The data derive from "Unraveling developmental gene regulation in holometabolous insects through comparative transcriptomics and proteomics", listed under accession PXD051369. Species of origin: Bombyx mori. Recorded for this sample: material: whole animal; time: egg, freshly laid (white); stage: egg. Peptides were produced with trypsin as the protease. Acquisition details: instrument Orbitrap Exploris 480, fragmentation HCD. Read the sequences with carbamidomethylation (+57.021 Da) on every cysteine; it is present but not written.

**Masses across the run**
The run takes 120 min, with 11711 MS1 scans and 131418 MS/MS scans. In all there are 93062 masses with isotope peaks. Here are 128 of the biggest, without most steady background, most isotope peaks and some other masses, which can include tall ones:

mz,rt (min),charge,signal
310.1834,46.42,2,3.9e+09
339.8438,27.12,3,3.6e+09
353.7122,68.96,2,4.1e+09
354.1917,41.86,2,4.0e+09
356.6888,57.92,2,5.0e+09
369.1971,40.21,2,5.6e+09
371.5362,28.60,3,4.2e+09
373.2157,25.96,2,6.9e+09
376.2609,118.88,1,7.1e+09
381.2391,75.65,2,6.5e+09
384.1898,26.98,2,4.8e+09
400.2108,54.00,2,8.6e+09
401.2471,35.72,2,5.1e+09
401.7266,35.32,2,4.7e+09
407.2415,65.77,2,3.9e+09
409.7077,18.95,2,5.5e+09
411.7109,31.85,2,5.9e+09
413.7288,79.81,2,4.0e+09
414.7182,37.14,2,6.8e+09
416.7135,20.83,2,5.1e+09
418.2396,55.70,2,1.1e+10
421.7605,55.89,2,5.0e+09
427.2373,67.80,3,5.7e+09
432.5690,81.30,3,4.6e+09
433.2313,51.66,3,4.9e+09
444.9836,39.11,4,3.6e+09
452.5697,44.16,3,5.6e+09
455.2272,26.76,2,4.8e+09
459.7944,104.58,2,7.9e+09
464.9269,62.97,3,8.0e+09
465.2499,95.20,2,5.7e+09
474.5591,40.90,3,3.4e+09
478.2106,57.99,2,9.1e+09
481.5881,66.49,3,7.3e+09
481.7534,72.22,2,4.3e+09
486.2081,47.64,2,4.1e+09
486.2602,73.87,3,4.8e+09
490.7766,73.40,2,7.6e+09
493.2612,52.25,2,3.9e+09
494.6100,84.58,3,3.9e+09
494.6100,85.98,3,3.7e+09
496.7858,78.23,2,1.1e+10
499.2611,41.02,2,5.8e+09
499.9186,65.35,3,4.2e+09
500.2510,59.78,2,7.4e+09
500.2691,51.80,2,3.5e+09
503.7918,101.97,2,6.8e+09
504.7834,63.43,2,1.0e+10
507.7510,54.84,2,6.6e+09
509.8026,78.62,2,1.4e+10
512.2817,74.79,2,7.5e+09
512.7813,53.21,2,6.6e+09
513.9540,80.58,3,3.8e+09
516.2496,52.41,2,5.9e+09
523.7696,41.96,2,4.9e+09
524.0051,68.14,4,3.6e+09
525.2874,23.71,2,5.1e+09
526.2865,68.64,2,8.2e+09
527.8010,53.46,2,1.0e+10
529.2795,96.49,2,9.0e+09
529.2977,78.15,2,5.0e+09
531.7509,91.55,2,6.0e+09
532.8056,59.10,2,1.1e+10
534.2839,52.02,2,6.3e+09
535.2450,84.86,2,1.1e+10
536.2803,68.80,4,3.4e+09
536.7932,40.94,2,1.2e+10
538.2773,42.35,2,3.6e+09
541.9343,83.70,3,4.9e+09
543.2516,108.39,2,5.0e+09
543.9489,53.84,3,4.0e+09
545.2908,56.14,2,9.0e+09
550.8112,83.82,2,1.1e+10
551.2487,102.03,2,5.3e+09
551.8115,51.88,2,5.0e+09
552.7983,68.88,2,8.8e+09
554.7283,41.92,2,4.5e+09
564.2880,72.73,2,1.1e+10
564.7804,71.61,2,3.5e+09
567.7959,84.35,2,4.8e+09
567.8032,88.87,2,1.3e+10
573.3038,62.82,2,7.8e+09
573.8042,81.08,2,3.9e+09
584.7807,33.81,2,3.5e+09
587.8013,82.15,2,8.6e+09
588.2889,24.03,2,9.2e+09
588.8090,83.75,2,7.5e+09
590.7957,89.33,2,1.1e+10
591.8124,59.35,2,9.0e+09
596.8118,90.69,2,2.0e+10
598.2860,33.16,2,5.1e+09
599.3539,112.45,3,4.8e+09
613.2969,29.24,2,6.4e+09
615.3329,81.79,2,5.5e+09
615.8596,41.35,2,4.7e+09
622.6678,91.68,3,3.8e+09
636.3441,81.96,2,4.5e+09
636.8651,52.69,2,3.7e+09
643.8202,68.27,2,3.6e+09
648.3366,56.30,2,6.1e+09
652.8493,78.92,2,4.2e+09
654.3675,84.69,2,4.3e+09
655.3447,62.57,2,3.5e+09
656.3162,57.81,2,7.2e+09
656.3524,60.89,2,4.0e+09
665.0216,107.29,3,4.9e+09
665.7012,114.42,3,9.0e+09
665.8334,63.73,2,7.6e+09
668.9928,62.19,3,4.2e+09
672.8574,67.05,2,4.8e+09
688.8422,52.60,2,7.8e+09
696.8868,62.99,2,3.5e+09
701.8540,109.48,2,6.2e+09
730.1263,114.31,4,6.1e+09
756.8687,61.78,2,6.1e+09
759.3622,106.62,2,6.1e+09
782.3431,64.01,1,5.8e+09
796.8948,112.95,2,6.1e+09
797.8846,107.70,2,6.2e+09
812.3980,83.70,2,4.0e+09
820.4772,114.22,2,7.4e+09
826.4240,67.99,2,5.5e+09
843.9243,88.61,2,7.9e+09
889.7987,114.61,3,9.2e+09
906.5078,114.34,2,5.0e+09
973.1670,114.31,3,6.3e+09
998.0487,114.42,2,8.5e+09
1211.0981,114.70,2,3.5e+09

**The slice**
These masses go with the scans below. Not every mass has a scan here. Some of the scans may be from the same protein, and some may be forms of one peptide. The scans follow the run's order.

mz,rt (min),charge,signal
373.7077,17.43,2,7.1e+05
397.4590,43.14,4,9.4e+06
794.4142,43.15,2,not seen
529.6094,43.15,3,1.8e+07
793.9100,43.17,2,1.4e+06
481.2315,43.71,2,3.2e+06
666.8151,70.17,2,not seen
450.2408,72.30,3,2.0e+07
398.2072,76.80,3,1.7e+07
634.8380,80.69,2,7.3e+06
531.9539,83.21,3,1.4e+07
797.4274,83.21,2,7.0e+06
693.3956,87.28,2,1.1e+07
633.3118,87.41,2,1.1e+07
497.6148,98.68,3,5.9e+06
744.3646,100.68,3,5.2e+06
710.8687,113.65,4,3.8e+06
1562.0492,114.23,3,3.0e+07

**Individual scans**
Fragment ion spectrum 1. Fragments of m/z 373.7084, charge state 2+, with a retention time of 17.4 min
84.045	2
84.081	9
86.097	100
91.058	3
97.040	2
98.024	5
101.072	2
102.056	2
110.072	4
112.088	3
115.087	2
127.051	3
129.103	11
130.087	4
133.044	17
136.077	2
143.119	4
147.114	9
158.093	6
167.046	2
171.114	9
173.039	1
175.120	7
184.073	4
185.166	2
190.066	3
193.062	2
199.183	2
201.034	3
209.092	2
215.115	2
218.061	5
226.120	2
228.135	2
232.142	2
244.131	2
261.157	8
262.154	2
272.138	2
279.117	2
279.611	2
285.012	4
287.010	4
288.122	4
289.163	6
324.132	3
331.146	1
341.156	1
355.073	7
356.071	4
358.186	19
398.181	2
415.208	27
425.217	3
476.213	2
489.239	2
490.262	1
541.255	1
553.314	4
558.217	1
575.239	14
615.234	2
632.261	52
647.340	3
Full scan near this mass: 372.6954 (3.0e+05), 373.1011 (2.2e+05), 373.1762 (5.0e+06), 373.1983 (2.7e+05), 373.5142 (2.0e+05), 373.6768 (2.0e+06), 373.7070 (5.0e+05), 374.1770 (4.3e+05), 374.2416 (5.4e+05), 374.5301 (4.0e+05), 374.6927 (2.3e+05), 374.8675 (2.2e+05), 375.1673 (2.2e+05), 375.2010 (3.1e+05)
Matches:
1) VGETVNK, low, 45%
Labelled peaks:
| m/z | ion |
|---|---|
| 84.045 | imm(E-18) |
| 84.081 | imm(K-17) |
| 102.056 | imm(E) |
| 129.103 | a(2) |
| 130.087 | y(1)-17 |
| 147.114 | y(1) |
| 244.131 | y(2)-17 |
| 261.157 | y(2) |
| 647.340 | y(6) |

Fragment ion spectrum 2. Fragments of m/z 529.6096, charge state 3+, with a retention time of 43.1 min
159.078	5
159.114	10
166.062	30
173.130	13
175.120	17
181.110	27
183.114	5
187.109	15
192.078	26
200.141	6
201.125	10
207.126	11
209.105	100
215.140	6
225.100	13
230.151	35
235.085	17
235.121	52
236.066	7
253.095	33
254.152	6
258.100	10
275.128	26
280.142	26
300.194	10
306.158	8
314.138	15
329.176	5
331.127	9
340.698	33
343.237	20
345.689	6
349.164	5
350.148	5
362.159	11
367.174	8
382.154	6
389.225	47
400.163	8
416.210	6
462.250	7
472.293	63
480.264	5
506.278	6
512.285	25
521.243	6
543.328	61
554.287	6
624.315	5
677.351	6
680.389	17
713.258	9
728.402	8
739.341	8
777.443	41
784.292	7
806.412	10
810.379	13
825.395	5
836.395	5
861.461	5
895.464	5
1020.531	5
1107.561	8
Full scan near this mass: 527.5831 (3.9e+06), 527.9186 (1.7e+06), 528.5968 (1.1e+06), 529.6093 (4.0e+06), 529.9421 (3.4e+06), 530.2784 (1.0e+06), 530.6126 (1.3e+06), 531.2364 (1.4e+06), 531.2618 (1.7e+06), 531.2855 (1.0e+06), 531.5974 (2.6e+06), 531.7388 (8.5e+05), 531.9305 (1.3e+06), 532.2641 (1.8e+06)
Matches:
1) AHASLSGADPHAPLSR, very high, 99%
Labelled peaks:
| m/z | ion |
|---|---|
| 159.078 | internal AS |
| 173.130 | internal SL-28 |
| 175.120 | y(1) |
| 181.110 | a(2) |
| 183.114 | internal SL-18 |
| 201.125 | internal SL |
| 207.126 | internal PH-28 |
| 209.105 | b(2) |
| 235.121 | internal PH |
| 280.142 | b(3) |
| 306.158 | internal PHA |
| 331.127 | internal SGAD |
| 340.698 | y(6)(2+) |
| 349.164 | b(4)-18 |
| 350.148 | internal DPH |
| 367.174 | b(4) |
| 389.225 | y(7)(2+) |
| 462.250 | b(5)-18 |
| 472.293 | y(4) |
| 480.264 | b(5) |
| 543.328 | y(5) |
| 554.287 | y(11)(2+) |
| 624.315 | b(7) |
| 680.389 | y(6) |
| 777.443 | y(7) |
| 810.379 | b(9) |
| 1020.531 | y(10) |
| 1107.561 | y(11) |

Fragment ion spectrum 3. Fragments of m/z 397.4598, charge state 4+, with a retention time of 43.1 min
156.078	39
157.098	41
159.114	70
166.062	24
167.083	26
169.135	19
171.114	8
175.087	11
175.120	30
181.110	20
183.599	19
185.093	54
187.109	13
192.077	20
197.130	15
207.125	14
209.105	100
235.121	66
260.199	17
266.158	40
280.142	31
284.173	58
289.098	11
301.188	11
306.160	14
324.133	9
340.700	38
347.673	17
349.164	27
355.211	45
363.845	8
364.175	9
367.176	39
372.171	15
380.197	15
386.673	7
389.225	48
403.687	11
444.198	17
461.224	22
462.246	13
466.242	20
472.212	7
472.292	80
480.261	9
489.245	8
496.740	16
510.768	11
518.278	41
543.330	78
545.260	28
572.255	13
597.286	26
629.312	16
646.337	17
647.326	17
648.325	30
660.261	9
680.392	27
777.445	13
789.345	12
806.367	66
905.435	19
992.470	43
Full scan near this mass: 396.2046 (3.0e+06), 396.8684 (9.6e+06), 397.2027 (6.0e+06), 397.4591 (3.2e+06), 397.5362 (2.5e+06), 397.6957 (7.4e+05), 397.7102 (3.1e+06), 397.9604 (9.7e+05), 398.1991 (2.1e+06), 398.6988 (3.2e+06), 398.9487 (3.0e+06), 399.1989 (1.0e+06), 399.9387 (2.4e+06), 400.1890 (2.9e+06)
The same neutral mass as scan 2, at another charge and at about the same time. Shared peaks include scan 2's b(5), y(1), y(4), y(5), y(6), y(6)(2+), y(7) and y(7)(2+).
Matches:
1) AHASLSGADPHAPLSR, very high, 99%
Labelled peaks:
| m/z | ion |
|---|---|
| 175.087 | b(4)-18(2+) |
| 175.120 | y(1) |
| 181.110 | a(2) |
| 209.105 | b(2) |
| 280.142 | b(3) |
| 306.160 | internal PHA |
| 340.700 | y(6)(2+) |
| 349.164 | b(4)-18 |
| 367.176 | b(4) |
| 389.225 | y(7)(2+) |
| 462.246 | b(5)-18 |
| 472.292 | y(4) |
| 480.261 | b(5) |
| 510.768 | y(10)(2+) |
| 543.330 | y(5) |
| 680.392 | y(6) |
| 777.445 | y(7) |
Likely also present: VPSVCQYAHK, charge 3, m/z 396.87; its peaks: b(2) 197.130, y(2) 284.173, y(3) 355.211, y(4) 518.278, y(5) 646.337, y(6) 806.367, y(7) 905.435, y(8) 992.470

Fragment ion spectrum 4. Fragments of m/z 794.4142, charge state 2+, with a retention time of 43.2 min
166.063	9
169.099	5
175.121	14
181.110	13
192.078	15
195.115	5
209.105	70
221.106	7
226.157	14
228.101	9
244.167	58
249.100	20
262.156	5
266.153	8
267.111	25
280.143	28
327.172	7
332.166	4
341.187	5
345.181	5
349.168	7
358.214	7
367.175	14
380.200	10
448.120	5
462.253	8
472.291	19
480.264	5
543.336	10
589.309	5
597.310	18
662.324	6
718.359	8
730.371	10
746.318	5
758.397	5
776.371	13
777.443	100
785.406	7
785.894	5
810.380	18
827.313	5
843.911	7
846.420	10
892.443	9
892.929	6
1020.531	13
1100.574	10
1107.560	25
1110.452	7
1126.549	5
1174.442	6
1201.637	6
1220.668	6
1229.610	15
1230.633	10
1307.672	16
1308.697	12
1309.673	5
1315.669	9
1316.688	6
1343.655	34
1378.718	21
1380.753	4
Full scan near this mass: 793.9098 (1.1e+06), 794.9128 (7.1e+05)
Matches:
1) AHASLSGADPHAPLSR selected as M+1, very high, 99%
Labelled peaks:
| m/z | ion |
|---|---|
| 169.099 | internal AP |
| 175.121 | y(1) |
| 181.110 | a(2) |
| 209.105 | b(2) |
| 262.156 | y(2) |
| 280.143 | b(3) |
| 345.181 | internal SLSG |
| 349.168 | b(4)-18 |
| 358.214 | y(3)-17 |
| 367.175 | b(4) |
| 462.253 | b(5)-18 |
| 472.291 | y(4) |
| 480.264 | b(5) |
| 758.397 | y(15)(2+) |
| 777.443 | y(7) |
| 810.380 | b(9) |
| 1020.531 | y(10) |
| 1107.560 | y(11) |
| 1307.672 | y(13) |
| 1378.718 | y(14) |

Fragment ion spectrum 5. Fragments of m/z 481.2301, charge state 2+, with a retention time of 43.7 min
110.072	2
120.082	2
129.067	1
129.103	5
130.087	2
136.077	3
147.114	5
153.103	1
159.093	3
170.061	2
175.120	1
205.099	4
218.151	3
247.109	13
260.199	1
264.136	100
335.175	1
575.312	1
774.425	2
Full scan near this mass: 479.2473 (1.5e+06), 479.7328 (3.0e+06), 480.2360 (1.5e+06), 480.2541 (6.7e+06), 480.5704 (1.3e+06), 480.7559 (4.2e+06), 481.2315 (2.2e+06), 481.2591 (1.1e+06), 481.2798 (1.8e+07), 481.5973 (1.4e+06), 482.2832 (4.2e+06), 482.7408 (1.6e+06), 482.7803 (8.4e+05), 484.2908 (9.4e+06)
Matches:
1) [Acetyl]-GDTAAEDIK, high, 90%
Labelled peaks:
| m/z | ion |
|---|---|
| 129.103 | y(1)-18 |
| 130.087 | y(1)-17 |
| 147.114 | y(1) |
| 260.199 | y(2) |
| 575.312 | y(5) |

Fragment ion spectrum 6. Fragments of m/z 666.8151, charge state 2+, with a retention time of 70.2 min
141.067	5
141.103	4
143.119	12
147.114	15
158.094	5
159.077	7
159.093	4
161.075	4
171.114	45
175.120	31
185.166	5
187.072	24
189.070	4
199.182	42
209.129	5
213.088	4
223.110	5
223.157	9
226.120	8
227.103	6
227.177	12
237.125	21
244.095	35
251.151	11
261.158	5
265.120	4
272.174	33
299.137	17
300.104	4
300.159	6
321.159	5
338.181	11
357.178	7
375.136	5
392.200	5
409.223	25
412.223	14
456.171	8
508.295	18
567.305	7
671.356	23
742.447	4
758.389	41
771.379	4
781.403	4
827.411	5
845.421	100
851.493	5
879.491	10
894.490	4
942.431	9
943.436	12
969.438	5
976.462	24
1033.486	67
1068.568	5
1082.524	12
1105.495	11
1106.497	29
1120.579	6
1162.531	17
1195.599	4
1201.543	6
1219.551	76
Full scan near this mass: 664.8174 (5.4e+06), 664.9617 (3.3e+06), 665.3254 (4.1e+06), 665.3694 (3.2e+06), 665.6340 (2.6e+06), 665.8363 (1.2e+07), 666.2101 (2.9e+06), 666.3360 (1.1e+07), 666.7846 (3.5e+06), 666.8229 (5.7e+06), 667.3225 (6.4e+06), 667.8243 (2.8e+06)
Matches:
1) IGEGMSSYVAYR, high, 90%
Labelled peaks:
| m/z | ion |
|---|---|
| 143.119 | a(2) |
| 158.094 | y(1)-17 |
| 159.077 | internal GE-28 |
| 161.075 | internal GM-28 |
| 171.114 | b(2) |
| 175.120 | y(1) |
| 187.072 | internal GE |
| 189.070 | internal GM |
| 244.095 | internal GEG |
| 300.159 | b(3) |
| 321.159 | y(2)-17 |
| 338.181 | y(2) |
| 357.178 | b(4) |
| 375.136 | internal GEGM |
| 392.200 | y(3)-17 |
| 409.223 | y(3) |
| 508.295 | y(4) |
| 671.356 | y(5) |
| 758.389 | y(6) |
| 827.411 | y(7)-18 |
| 845.421 | y(7) |
| 976.462 | y(8) |
| 1033.486 | y(9) |
| 1162.531 | y(10) |
| 1201.543 | y(11)-18 |
| 1219.551 | y(11) |
Likely also present: VIPEIDVPGHTR, charge 2, m/z 666.87; its peaks: y(5) 567.305, y(7) 781.403, y(8) 894.490, y(10) 1120.579

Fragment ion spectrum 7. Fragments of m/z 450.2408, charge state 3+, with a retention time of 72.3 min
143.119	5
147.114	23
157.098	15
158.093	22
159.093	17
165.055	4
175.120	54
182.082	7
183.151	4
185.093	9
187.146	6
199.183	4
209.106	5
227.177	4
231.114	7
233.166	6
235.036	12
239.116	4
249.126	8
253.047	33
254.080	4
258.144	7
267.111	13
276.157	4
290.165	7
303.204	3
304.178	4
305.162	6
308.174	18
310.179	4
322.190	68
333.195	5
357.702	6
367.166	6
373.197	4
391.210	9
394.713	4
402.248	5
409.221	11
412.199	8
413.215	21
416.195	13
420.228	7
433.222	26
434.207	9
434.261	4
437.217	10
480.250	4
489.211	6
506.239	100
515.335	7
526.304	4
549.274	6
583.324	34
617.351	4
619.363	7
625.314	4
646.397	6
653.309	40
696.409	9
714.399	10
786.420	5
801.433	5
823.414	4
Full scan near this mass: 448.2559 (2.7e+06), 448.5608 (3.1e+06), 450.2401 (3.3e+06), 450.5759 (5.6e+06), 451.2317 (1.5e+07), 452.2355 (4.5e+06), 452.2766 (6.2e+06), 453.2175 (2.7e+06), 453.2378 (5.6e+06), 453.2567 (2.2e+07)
Matches:
1) RFSDFLGLHEK, very high, 99%
Labelled peaks:
| m/z | ion |
|---|---|
| 147.114 | y(1) |
| 258.144 | y(2)-18 |
| 276.157 | y(2) |
| 304.178 | b(2) |
| 308.174 | internal GLH |
| 373.197 | b(3)-18 |
| 391.210 | b(3) |
| 413.215 | y(3) |
| 437.217 | internal GLHE |
| 489.211 | b(4)-17 |
| 506.239 | b(4) |
| 526.304 | y(4) |
| 583.324 | y(5) |
| 625.314 | a(5) |
| 653.309 | b(5) |
| 696.409 | y(6) |
| 823.414 | b(7) |

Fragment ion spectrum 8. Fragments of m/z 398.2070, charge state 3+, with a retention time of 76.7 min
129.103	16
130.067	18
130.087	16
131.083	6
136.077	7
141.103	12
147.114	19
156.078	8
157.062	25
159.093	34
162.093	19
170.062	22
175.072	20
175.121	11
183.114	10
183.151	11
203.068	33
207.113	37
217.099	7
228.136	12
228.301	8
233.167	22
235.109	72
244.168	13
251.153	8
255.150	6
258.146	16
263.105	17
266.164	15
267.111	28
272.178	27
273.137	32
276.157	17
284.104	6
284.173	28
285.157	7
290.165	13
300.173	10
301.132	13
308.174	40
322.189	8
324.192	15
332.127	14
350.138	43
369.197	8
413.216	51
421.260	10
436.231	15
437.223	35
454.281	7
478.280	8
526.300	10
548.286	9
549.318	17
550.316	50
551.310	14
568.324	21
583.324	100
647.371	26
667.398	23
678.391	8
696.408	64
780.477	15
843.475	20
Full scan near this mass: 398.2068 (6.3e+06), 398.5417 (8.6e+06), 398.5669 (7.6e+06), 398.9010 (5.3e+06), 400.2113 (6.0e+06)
Relative to scan 7, the neutral mass is about 156.10 Da lighter. The peaks in common include that scan's y(1), y(2), y(3), y(4), y(5) and y(6). Shifted by that mass: scan 7's b(3) to 235.109 (b(2) here), b(4) to 350.138 (b(3) here).
Matches:
1) FSDFLGLHEK, very high, 99%
Labelled peaks:
| m/z | ion |
|---|---|
| 129.103 | y(1)-18 |
| 130.067 | y(2)-17(2+) |
| 130.087 | y(1)-17 |
| 147.114 | y(1) |
| 207.113 | y(3)(2+) |
| 217.099 | b(2)-18 |
| 235.109 | b(2) |
| 258.146 | y(2)-18 |
| 276.157 | y(2) |
| 308.174 | internal GLH |
| 332.127 | b(3)-18 |
| 350.138 | b(3) |
| 413.216 | y(3) |
| 421.260 | internal LGLH |
| 526.300 | y(4) |
| 583.324 | y(5) |
| 678.391 | y(6)-18 |
| 696.408 | y(6) |
| 843.475 | y(7) |

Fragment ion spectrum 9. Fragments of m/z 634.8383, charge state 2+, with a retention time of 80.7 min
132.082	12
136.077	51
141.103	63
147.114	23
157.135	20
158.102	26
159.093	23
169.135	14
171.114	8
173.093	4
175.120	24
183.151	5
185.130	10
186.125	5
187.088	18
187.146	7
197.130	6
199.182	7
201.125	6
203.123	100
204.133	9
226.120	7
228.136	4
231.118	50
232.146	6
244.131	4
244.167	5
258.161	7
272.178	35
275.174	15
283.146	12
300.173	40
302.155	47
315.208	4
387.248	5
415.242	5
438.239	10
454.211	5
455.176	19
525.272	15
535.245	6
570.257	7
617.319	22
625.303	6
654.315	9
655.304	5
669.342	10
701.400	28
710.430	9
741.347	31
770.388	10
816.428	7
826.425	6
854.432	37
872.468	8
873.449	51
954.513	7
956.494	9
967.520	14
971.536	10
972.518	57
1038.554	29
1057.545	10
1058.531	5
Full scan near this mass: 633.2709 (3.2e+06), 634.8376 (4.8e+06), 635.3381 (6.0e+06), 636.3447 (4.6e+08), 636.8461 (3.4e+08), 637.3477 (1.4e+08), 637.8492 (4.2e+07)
Matches:
1) MVAILSESYAGK, very high, 99%
Labelled peaks:
| m/z | ion |
|---|---|
| 136.077 | imm(Y) |
| 147.114 | y(1) |
| 186.125 | y(2)-18 |
| 203.123 | a(2) |
| 204.133 | y(2) |
| 231.118 | b(2) |
| 275.174 | y(3) |
| 302.155 | b(3) |
| 387.248 | a(4) |
| 415.242 | b(4) |
| 438.239 | y(4) |
| 525.272 | y(5) |
| 654.315 | y(6) |
| 741.347 | y(7) |
| 854.432 | y(8) |
| 967.520 | y(9) |
| 1038.554 | y(10) |
Likely also present: LPTSVTPSFYR, charge 2, m/z 634.34; its peaks: y(1) 175.120, y(5) 669.342, y(6) 770.388, y(8) 956.494, y(9) 1057.545

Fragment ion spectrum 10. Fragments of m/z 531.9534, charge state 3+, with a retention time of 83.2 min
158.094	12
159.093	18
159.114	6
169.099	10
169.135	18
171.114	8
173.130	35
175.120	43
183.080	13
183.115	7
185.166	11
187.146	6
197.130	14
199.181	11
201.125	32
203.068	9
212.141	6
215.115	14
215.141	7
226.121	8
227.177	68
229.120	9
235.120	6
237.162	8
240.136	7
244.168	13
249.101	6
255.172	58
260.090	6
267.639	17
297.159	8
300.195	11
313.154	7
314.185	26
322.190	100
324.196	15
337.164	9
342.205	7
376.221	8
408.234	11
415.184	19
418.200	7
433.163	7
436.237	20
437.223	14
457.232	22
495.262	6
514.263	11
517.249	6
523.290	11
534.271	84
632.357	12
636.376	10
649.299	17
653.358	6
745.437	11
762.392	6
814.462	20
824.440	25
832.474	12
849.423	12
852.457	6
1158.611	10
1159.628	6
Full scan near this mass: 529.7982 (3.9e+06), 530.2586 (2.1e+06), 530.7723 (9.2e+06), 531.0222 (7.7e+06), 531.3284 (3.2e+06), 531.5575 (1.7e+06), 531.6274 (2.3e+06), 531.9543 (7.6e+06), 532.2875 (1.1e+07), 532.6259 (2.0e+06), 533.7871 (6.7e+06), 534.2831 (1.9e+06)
Matches:
1) VAQHPVLSIDPDFR, very high, 99%
Labelled peaks:
| m/z | ion |
|---|---|
| 158.094 | y(1)-17 |
| 171.114 | b(2) |
| 175.120 | y(1) |
| 267.639 | y(4)(2+) |
| 300.195 | internal VLS |
| 322.190 | y(2) |
| 337.164 | internal AQH |
| 436.237 | b(4) |
| 517.249 | y(4)-17 |
| 534.271 | y(4) |
| 632.357 | b(6) |
| 649.299 | y(5) |
| 745.437 | b(7) |
| 814.462 | b(8)-18 |
| 832.474 | b(8) |
| 849.423 | y(7) |

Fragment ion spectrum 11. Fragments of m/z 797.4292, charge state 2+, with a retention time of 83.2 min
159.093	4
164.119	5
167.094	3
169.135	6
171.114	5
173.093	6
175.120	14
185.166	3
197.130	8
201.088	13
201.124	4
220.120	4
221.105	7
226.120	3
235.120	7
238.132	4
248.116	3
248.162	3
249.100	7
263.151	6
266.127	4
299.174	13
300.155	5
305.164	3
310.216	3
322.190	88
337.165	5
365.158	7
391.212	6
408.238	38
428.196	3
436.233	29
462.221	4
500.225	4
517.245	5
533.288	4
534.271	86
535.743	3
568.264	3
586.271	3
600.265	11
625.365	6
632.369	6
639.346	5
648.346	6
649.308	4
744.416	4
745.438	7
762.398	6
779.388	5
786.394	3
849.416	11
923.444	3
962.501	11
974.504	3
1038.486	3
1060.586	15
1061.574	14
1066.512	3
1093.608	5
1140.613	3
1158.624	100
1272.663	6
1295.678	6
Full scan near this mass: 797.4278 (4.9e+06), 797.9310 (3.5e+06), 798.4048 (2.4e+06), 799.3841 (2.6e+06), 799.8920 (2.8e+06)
The same neutral mass as scan 10, in a different charge state and at about the same time. The peaks in common include that scan's b(2), b(4), b(7), y(1), y(2), y(4) and y(7).
Matches:
1) VAQHPVLSIDPDFR, very high, 99%
Labelled peaks:
| m/z | ion |
|---|---|
| 169.135 | internal PV-28 |
| 171.114 | b(2) |
| 175.120 | y(1) |
| 197.130 | internal PV |
| 201.124 | internal LS |
| 235.120 | internal HP |
| 238.132 | internal QH-28 |
| 266.127 | internal QH |
| 299.174 | b(3) |
| 305.164 | y(2)-17 |
| 310.216 | internal PVL |
| 322.190 | y(2) |
| 337.165 | internal AQH |
| 408.238 | a(4) |
| 436.233 | b(4) |
| 517.245 | y(4)-17 |
| 533.288 | b(5) |
| 534.271 | y(4) |
| 639.346 | y(11)-18(2+) |
| 648.346 | y(11)(2+) |
| 745.438 | b(7) |
| 849.416 | y(7) |
| 962.501 | y(8) |
| 1060.586 | b(10) |
| 1061.574 | y(9) |
| 1140.613 | b(11)-17 |
| 1158.624 | y(10) |
| 1272.663 | b(12) |
| 1295.678 | y(11) |

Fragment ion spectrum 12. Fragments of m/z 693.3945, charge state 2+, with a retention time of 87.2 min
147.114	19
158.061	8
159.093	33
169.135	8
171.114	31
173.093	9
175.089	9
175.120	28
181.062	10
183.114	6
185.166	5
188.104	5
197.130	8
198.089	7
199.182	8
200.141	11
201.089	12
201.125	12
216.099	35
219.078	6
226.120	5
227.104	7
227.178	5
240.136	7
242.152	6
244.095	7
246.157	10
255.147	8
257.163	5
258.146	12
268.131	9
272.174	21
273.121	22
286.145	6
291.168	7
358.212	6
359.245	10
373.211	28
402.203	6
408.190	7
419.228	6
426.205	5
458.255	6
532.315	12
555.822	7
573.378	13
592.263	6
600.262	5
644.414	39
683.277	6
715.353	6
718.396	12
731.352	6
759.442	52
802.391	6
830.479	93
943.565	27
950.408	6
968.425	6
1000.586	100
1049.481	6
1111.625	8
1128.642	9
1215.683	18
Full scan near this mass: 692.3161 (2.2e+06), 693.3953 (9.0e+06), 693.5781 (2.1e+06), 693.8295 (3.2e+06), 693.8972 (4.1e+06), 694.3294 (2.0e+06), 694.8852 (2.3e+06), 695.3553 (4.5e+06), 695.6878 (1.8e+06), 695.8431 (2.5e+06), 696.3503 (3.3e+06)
Matches:
1) GISQGLADATIIAR, very high, 99%
Labelled peaks:
| m/z | ion |
|---|---|
| 171.114 | b(2) |
| 173.093 | internal AT |
| 175.120 | y(1) |
| 183.114 | internal IS-18 |
| 188.104 | internal SQ-28 |
| 198.089 | internal SQ-18 |
| 199.182 | internal II-28 |
| 201.125 | internal IS |
| 216.099 | internal SQ |
| 227.178 | internal II |
| 240.136 | b(3)-18 |
| 242.152 | internal GLA |
| 246.157 | y(2) |
| 258.146 | b(3) |
| 273.121 | internal SQG |
| 359.245 | y(3) |
| 426.205 | b(5)-17 |
| 555.822 | y(11)-18(2+) |
| 573.378 | y(5) |
| 644.414 | y(6) |
| 759.442 | y(7) |
| 830.479 | y(8) |
| 943.565 | y(9) |
| 1000.586 | y(10) |
| 1111.625 | y(11)-17 |
| 1128.642 | y(11) |
| 1215.683 | y(12) |

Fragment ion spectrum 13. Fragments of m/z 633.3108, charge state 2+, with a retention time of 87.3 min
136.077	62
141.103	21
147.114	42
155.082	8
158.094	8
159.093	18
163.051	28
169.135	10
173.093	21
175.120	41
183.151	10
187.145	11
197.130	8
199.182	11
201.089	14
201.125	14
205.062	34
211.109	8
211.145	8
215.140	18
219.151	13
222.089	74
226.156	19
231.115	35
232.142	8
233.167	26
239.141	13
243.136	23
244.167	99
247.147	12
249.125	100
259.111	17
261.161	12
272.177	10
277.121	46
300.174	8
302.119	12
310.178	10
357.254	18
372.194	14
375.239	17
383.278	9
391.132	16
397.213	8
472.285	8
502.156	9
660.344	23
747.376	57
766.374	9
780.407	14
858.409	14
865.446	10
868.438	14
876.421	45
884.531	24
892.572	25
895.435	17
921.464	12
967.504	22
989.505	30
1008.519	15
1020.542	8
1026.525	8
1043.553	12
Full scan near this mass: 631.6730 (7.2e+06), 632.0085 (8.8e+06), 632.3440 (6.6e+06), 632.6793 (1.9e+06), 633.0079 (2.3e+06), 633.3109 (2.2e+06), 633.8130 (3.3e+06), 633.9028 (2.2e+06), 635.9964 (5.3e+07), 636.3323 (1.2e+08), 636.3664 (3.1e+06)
Matches:
1) EFLESGMDLPK, very high, 99%
Labelled peaks:
| m/z | ion |
|---|---|
| 147.114 | y(1) |
| 226.156 | y(2)-18 |
| 244.167 | y(2) |
| 249.125 | a(2) |
| 259.111 | b(2)-18 |
| 277.121 | b(2) |
| 357.254 | y(3) |
| 372.194 | b(3)-18 |
| 391.132 | internal SGMD |
| 472.285 | y(4) |
| 660.344 | y(6) |
| 747.376 | y(7) |
| 858.409 | y(8)-18 |
| 876.421 | y(8) |
| 989.505 | y(9) |

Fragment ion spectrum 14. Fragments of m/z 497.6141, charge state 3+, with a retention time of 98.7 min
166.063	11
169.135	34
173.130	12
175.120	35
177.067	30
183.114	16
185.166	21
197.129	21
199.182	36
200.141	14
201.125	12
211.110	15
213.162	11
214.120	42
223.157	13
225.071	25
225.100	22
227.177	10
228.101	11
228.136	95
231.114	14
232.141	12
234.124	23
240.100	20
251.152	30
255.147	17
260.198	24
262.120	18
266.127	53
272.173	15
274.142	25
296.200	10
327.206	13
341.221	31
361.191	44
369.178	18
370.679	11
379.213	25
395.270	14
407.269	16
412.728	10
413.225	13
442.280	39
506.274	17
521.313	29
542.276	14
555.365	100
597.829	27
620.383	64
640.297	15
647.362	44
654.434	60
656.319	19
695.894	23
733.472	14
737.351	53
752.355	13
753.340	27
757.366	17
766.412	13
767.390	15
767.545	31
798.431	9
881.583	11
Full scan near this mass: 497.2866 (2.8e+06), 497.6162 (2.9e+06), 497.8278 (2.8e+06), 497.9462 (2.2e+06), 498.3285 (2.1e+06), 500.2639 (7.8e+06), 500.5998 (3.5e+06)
Matches:
1) GAHIYNTLVNFIK selected as M+1, very high, 99%
Labelled peaks:
| m/z | ion |
|---|---|
| 260.198 | y(2) |
| 266.127 | b(3) |
| 370.679 | b(7)-17(2+) |
| 379.213 | b(4) |
| 407.269 | y(3) |
| 521.313 | y(4) |
| 542.276 | b(5) |
| 620.383 | y(5) |
| 656.319 | b(6) |
| 733.472 | y(6) |
| 757.366 | b(7) |

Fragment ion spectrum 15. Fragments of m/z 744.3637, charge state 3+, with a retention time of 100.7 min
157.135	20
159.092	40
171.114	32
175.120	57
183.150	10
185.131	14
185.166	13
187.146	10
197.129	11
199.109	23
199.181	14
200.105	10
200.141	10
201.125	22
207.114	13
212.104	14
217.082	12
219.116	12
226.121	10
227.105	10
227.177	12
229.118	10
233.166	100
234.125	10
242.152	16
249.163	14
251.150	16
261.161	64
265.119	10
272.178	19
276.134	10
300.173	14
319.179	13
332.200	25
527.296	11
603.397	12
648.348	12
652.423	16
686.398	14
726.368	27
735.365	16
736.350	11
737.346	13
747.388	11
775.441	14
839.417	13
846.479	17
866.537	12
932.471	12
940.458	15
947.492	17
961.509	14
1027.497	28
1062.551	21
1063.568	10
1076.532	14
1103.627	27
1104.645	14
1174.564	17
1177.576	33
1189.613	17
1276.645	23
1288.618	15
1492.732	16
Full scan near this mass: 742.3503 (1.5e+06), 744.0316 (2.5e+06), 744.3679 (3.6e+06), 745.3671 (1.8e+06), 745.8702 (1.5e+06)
Matches:
1) LFAAGFMSEVDTDAGDTLNKK selected as M+1, high, 90%
Labelled peaks:
| m/z | ion |
|---|---|
| 200.105 | internal AAG |
| 233.166 | a(2) |
| 261.161 | b(2) |
| 332.200 | b(3) |
| 603.397 | y(5) |
| 775.441 | y(7) |
| 846.479 | y(8) |
| 961.509 | y(9) |
| 1062.551 | y(10) |
| 1177.576 | y(11) |
| 1276.645 | y(12) |
| 1492.732 | y(14) |

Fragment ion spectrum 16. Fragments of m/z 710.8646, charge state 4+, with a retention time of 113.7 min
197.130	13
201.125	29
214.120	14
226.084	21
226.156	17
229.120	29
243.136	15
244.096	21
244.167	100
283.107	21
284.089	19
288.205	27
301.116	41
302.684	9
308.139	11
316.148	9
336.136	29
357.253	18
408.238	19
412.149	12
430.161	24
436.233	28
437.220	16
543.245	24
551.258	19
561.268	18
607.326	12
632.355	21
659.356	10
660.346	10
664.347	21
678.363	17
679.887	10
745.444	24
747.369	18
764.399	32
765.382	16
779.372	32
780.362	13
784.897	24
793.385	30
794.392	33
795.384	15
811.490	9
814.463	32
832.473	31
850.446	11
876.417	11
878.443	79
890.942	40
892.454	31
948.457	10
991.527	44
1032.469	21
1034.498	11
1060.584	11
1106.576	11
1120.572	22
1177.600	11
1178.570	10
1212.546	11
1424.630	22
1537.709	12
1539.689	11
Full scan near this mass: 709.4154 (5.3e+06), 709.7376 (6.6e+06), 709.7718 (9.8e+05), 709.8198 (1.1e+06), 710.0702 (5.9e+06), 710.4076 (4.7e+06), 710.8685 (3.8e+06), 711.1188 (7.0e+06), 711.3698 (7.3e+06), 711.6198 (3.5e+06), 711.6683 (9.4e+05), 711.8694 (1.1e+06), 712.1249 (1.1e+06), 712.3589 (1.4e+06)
Relative to scan 11, the neutral mass is about 1246.59 Da heavier. The peaks in common include scan 11's b(4), b(7) and b(10).
Matches:
1) VAQHPVLSIDPDFREFLESGMDLPK, very high, 99%
Labelled peaks:
| m/z | ion |
|---|---|
| 226.156 | y(2)-18 |
| 244.167 | y(2) |
| 357.253 | y(3) |
| 408.238 | a(4) |
| 436.233 | b(4) |
| 632.355 | b(6) |
| 660.346 | y(6) |
| 745.444 | b(7) |
| 747.369 | y(7) |
| 784.897 | y(13)(2+) |
| 814.463 | b(8)-18 |
| 832.473 | b(8) |
| 876.417 | y(8) |
| 890.942 | y(15)(2+) |
| 948.457 | y(16)(2+) |
| 1060.584 | b(10) |

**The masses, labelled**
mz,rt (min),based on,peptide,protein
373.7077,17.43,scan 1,VGETVNK (only a guess),"PX domain-containing protein (A0A8R2C8T5), if the peptide is right"
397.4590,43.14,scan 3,AHASLSGADPHAPLSR,PX domain-containing protein (A0A8R2C8T5)
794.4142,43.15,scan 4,AHASLSGADPHAPLSR selected as M+1,PX domain-containing protein (A0A8R2C8T5)
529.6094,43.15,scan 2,AHASLSGADPHAPLSR,PX domain-containing protein (A0A8R2C8T5)
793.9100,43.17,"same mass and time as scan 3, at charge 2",AHASLSGADPHAPLSR,PX domain-containing protein (A0A8R2C8T5)
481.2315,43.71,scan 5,[Acetyl]-GDTAAEDIK,threonine--tRNA ligase (A0A8R1WPI0)
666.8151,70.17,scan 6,IGEGMSSYVAYR,PX domain-containing protein (A0A8R2C8T5)
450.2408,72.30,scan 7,RFSDFLGLHEK,PX domain-containing protein (A0A8R2C8T5)
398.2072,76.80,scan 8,FSDFLGLHEK,PX domain-containing protein (A0A8R2C8T5)
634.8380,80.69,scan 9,MVAILSESYAGK,threonine--tRNA ligase (A0A8R1WPI0)
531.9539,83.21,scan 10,VAQHPVLSIDPDFR,PX domain-containing protein (A0A8R2C8T5)
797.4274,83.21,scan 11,VAQHPVLSIDPDFR,PX domain-containing protein (A0A8R2C8T5)
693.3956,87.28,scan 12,GISQGLADATIIAR,threonine--tRNA ligase (A0A8R1WPI0)
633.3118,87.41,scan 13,EFLESGMDLPK,PX domain-containing protein (A0A8R2C8T5)
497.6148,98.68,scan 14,GAHIYNTLVNFIK selected as M+1,threonine--tRNA ligase (A0A8R1WPI0)
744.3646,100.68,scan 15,LFAAGFMSEVDTDAGDTLNKK selected as M+1,threonine--tRNA ligase (A0A8R1WPI0)
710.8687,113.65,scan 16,VAQHPVLSIDPDFREFLESGMDLPK,PX domain-containing protein (A0A8R2C8T5)
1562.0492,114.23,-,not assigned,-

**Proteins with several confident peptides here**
- Scans 2, 3, 4, 6, 7, 8, 10, 11, 13 and 16: 7 peptides of PX domain-containing protein (A0A8R2C8T5). These scans cover residues 88-99, 119-129, 194-218 and 296-311 of its 468 residues. Scan 1 may belong here too.
- Scans 5, 9, 12, 14 and 15: 5 peptides of threonine--tRNA ligase (A0A8R1WPI0). These scans cover residues 2-10, 97-110, 338-350, 588-599 and 629-649 of its 713 residues.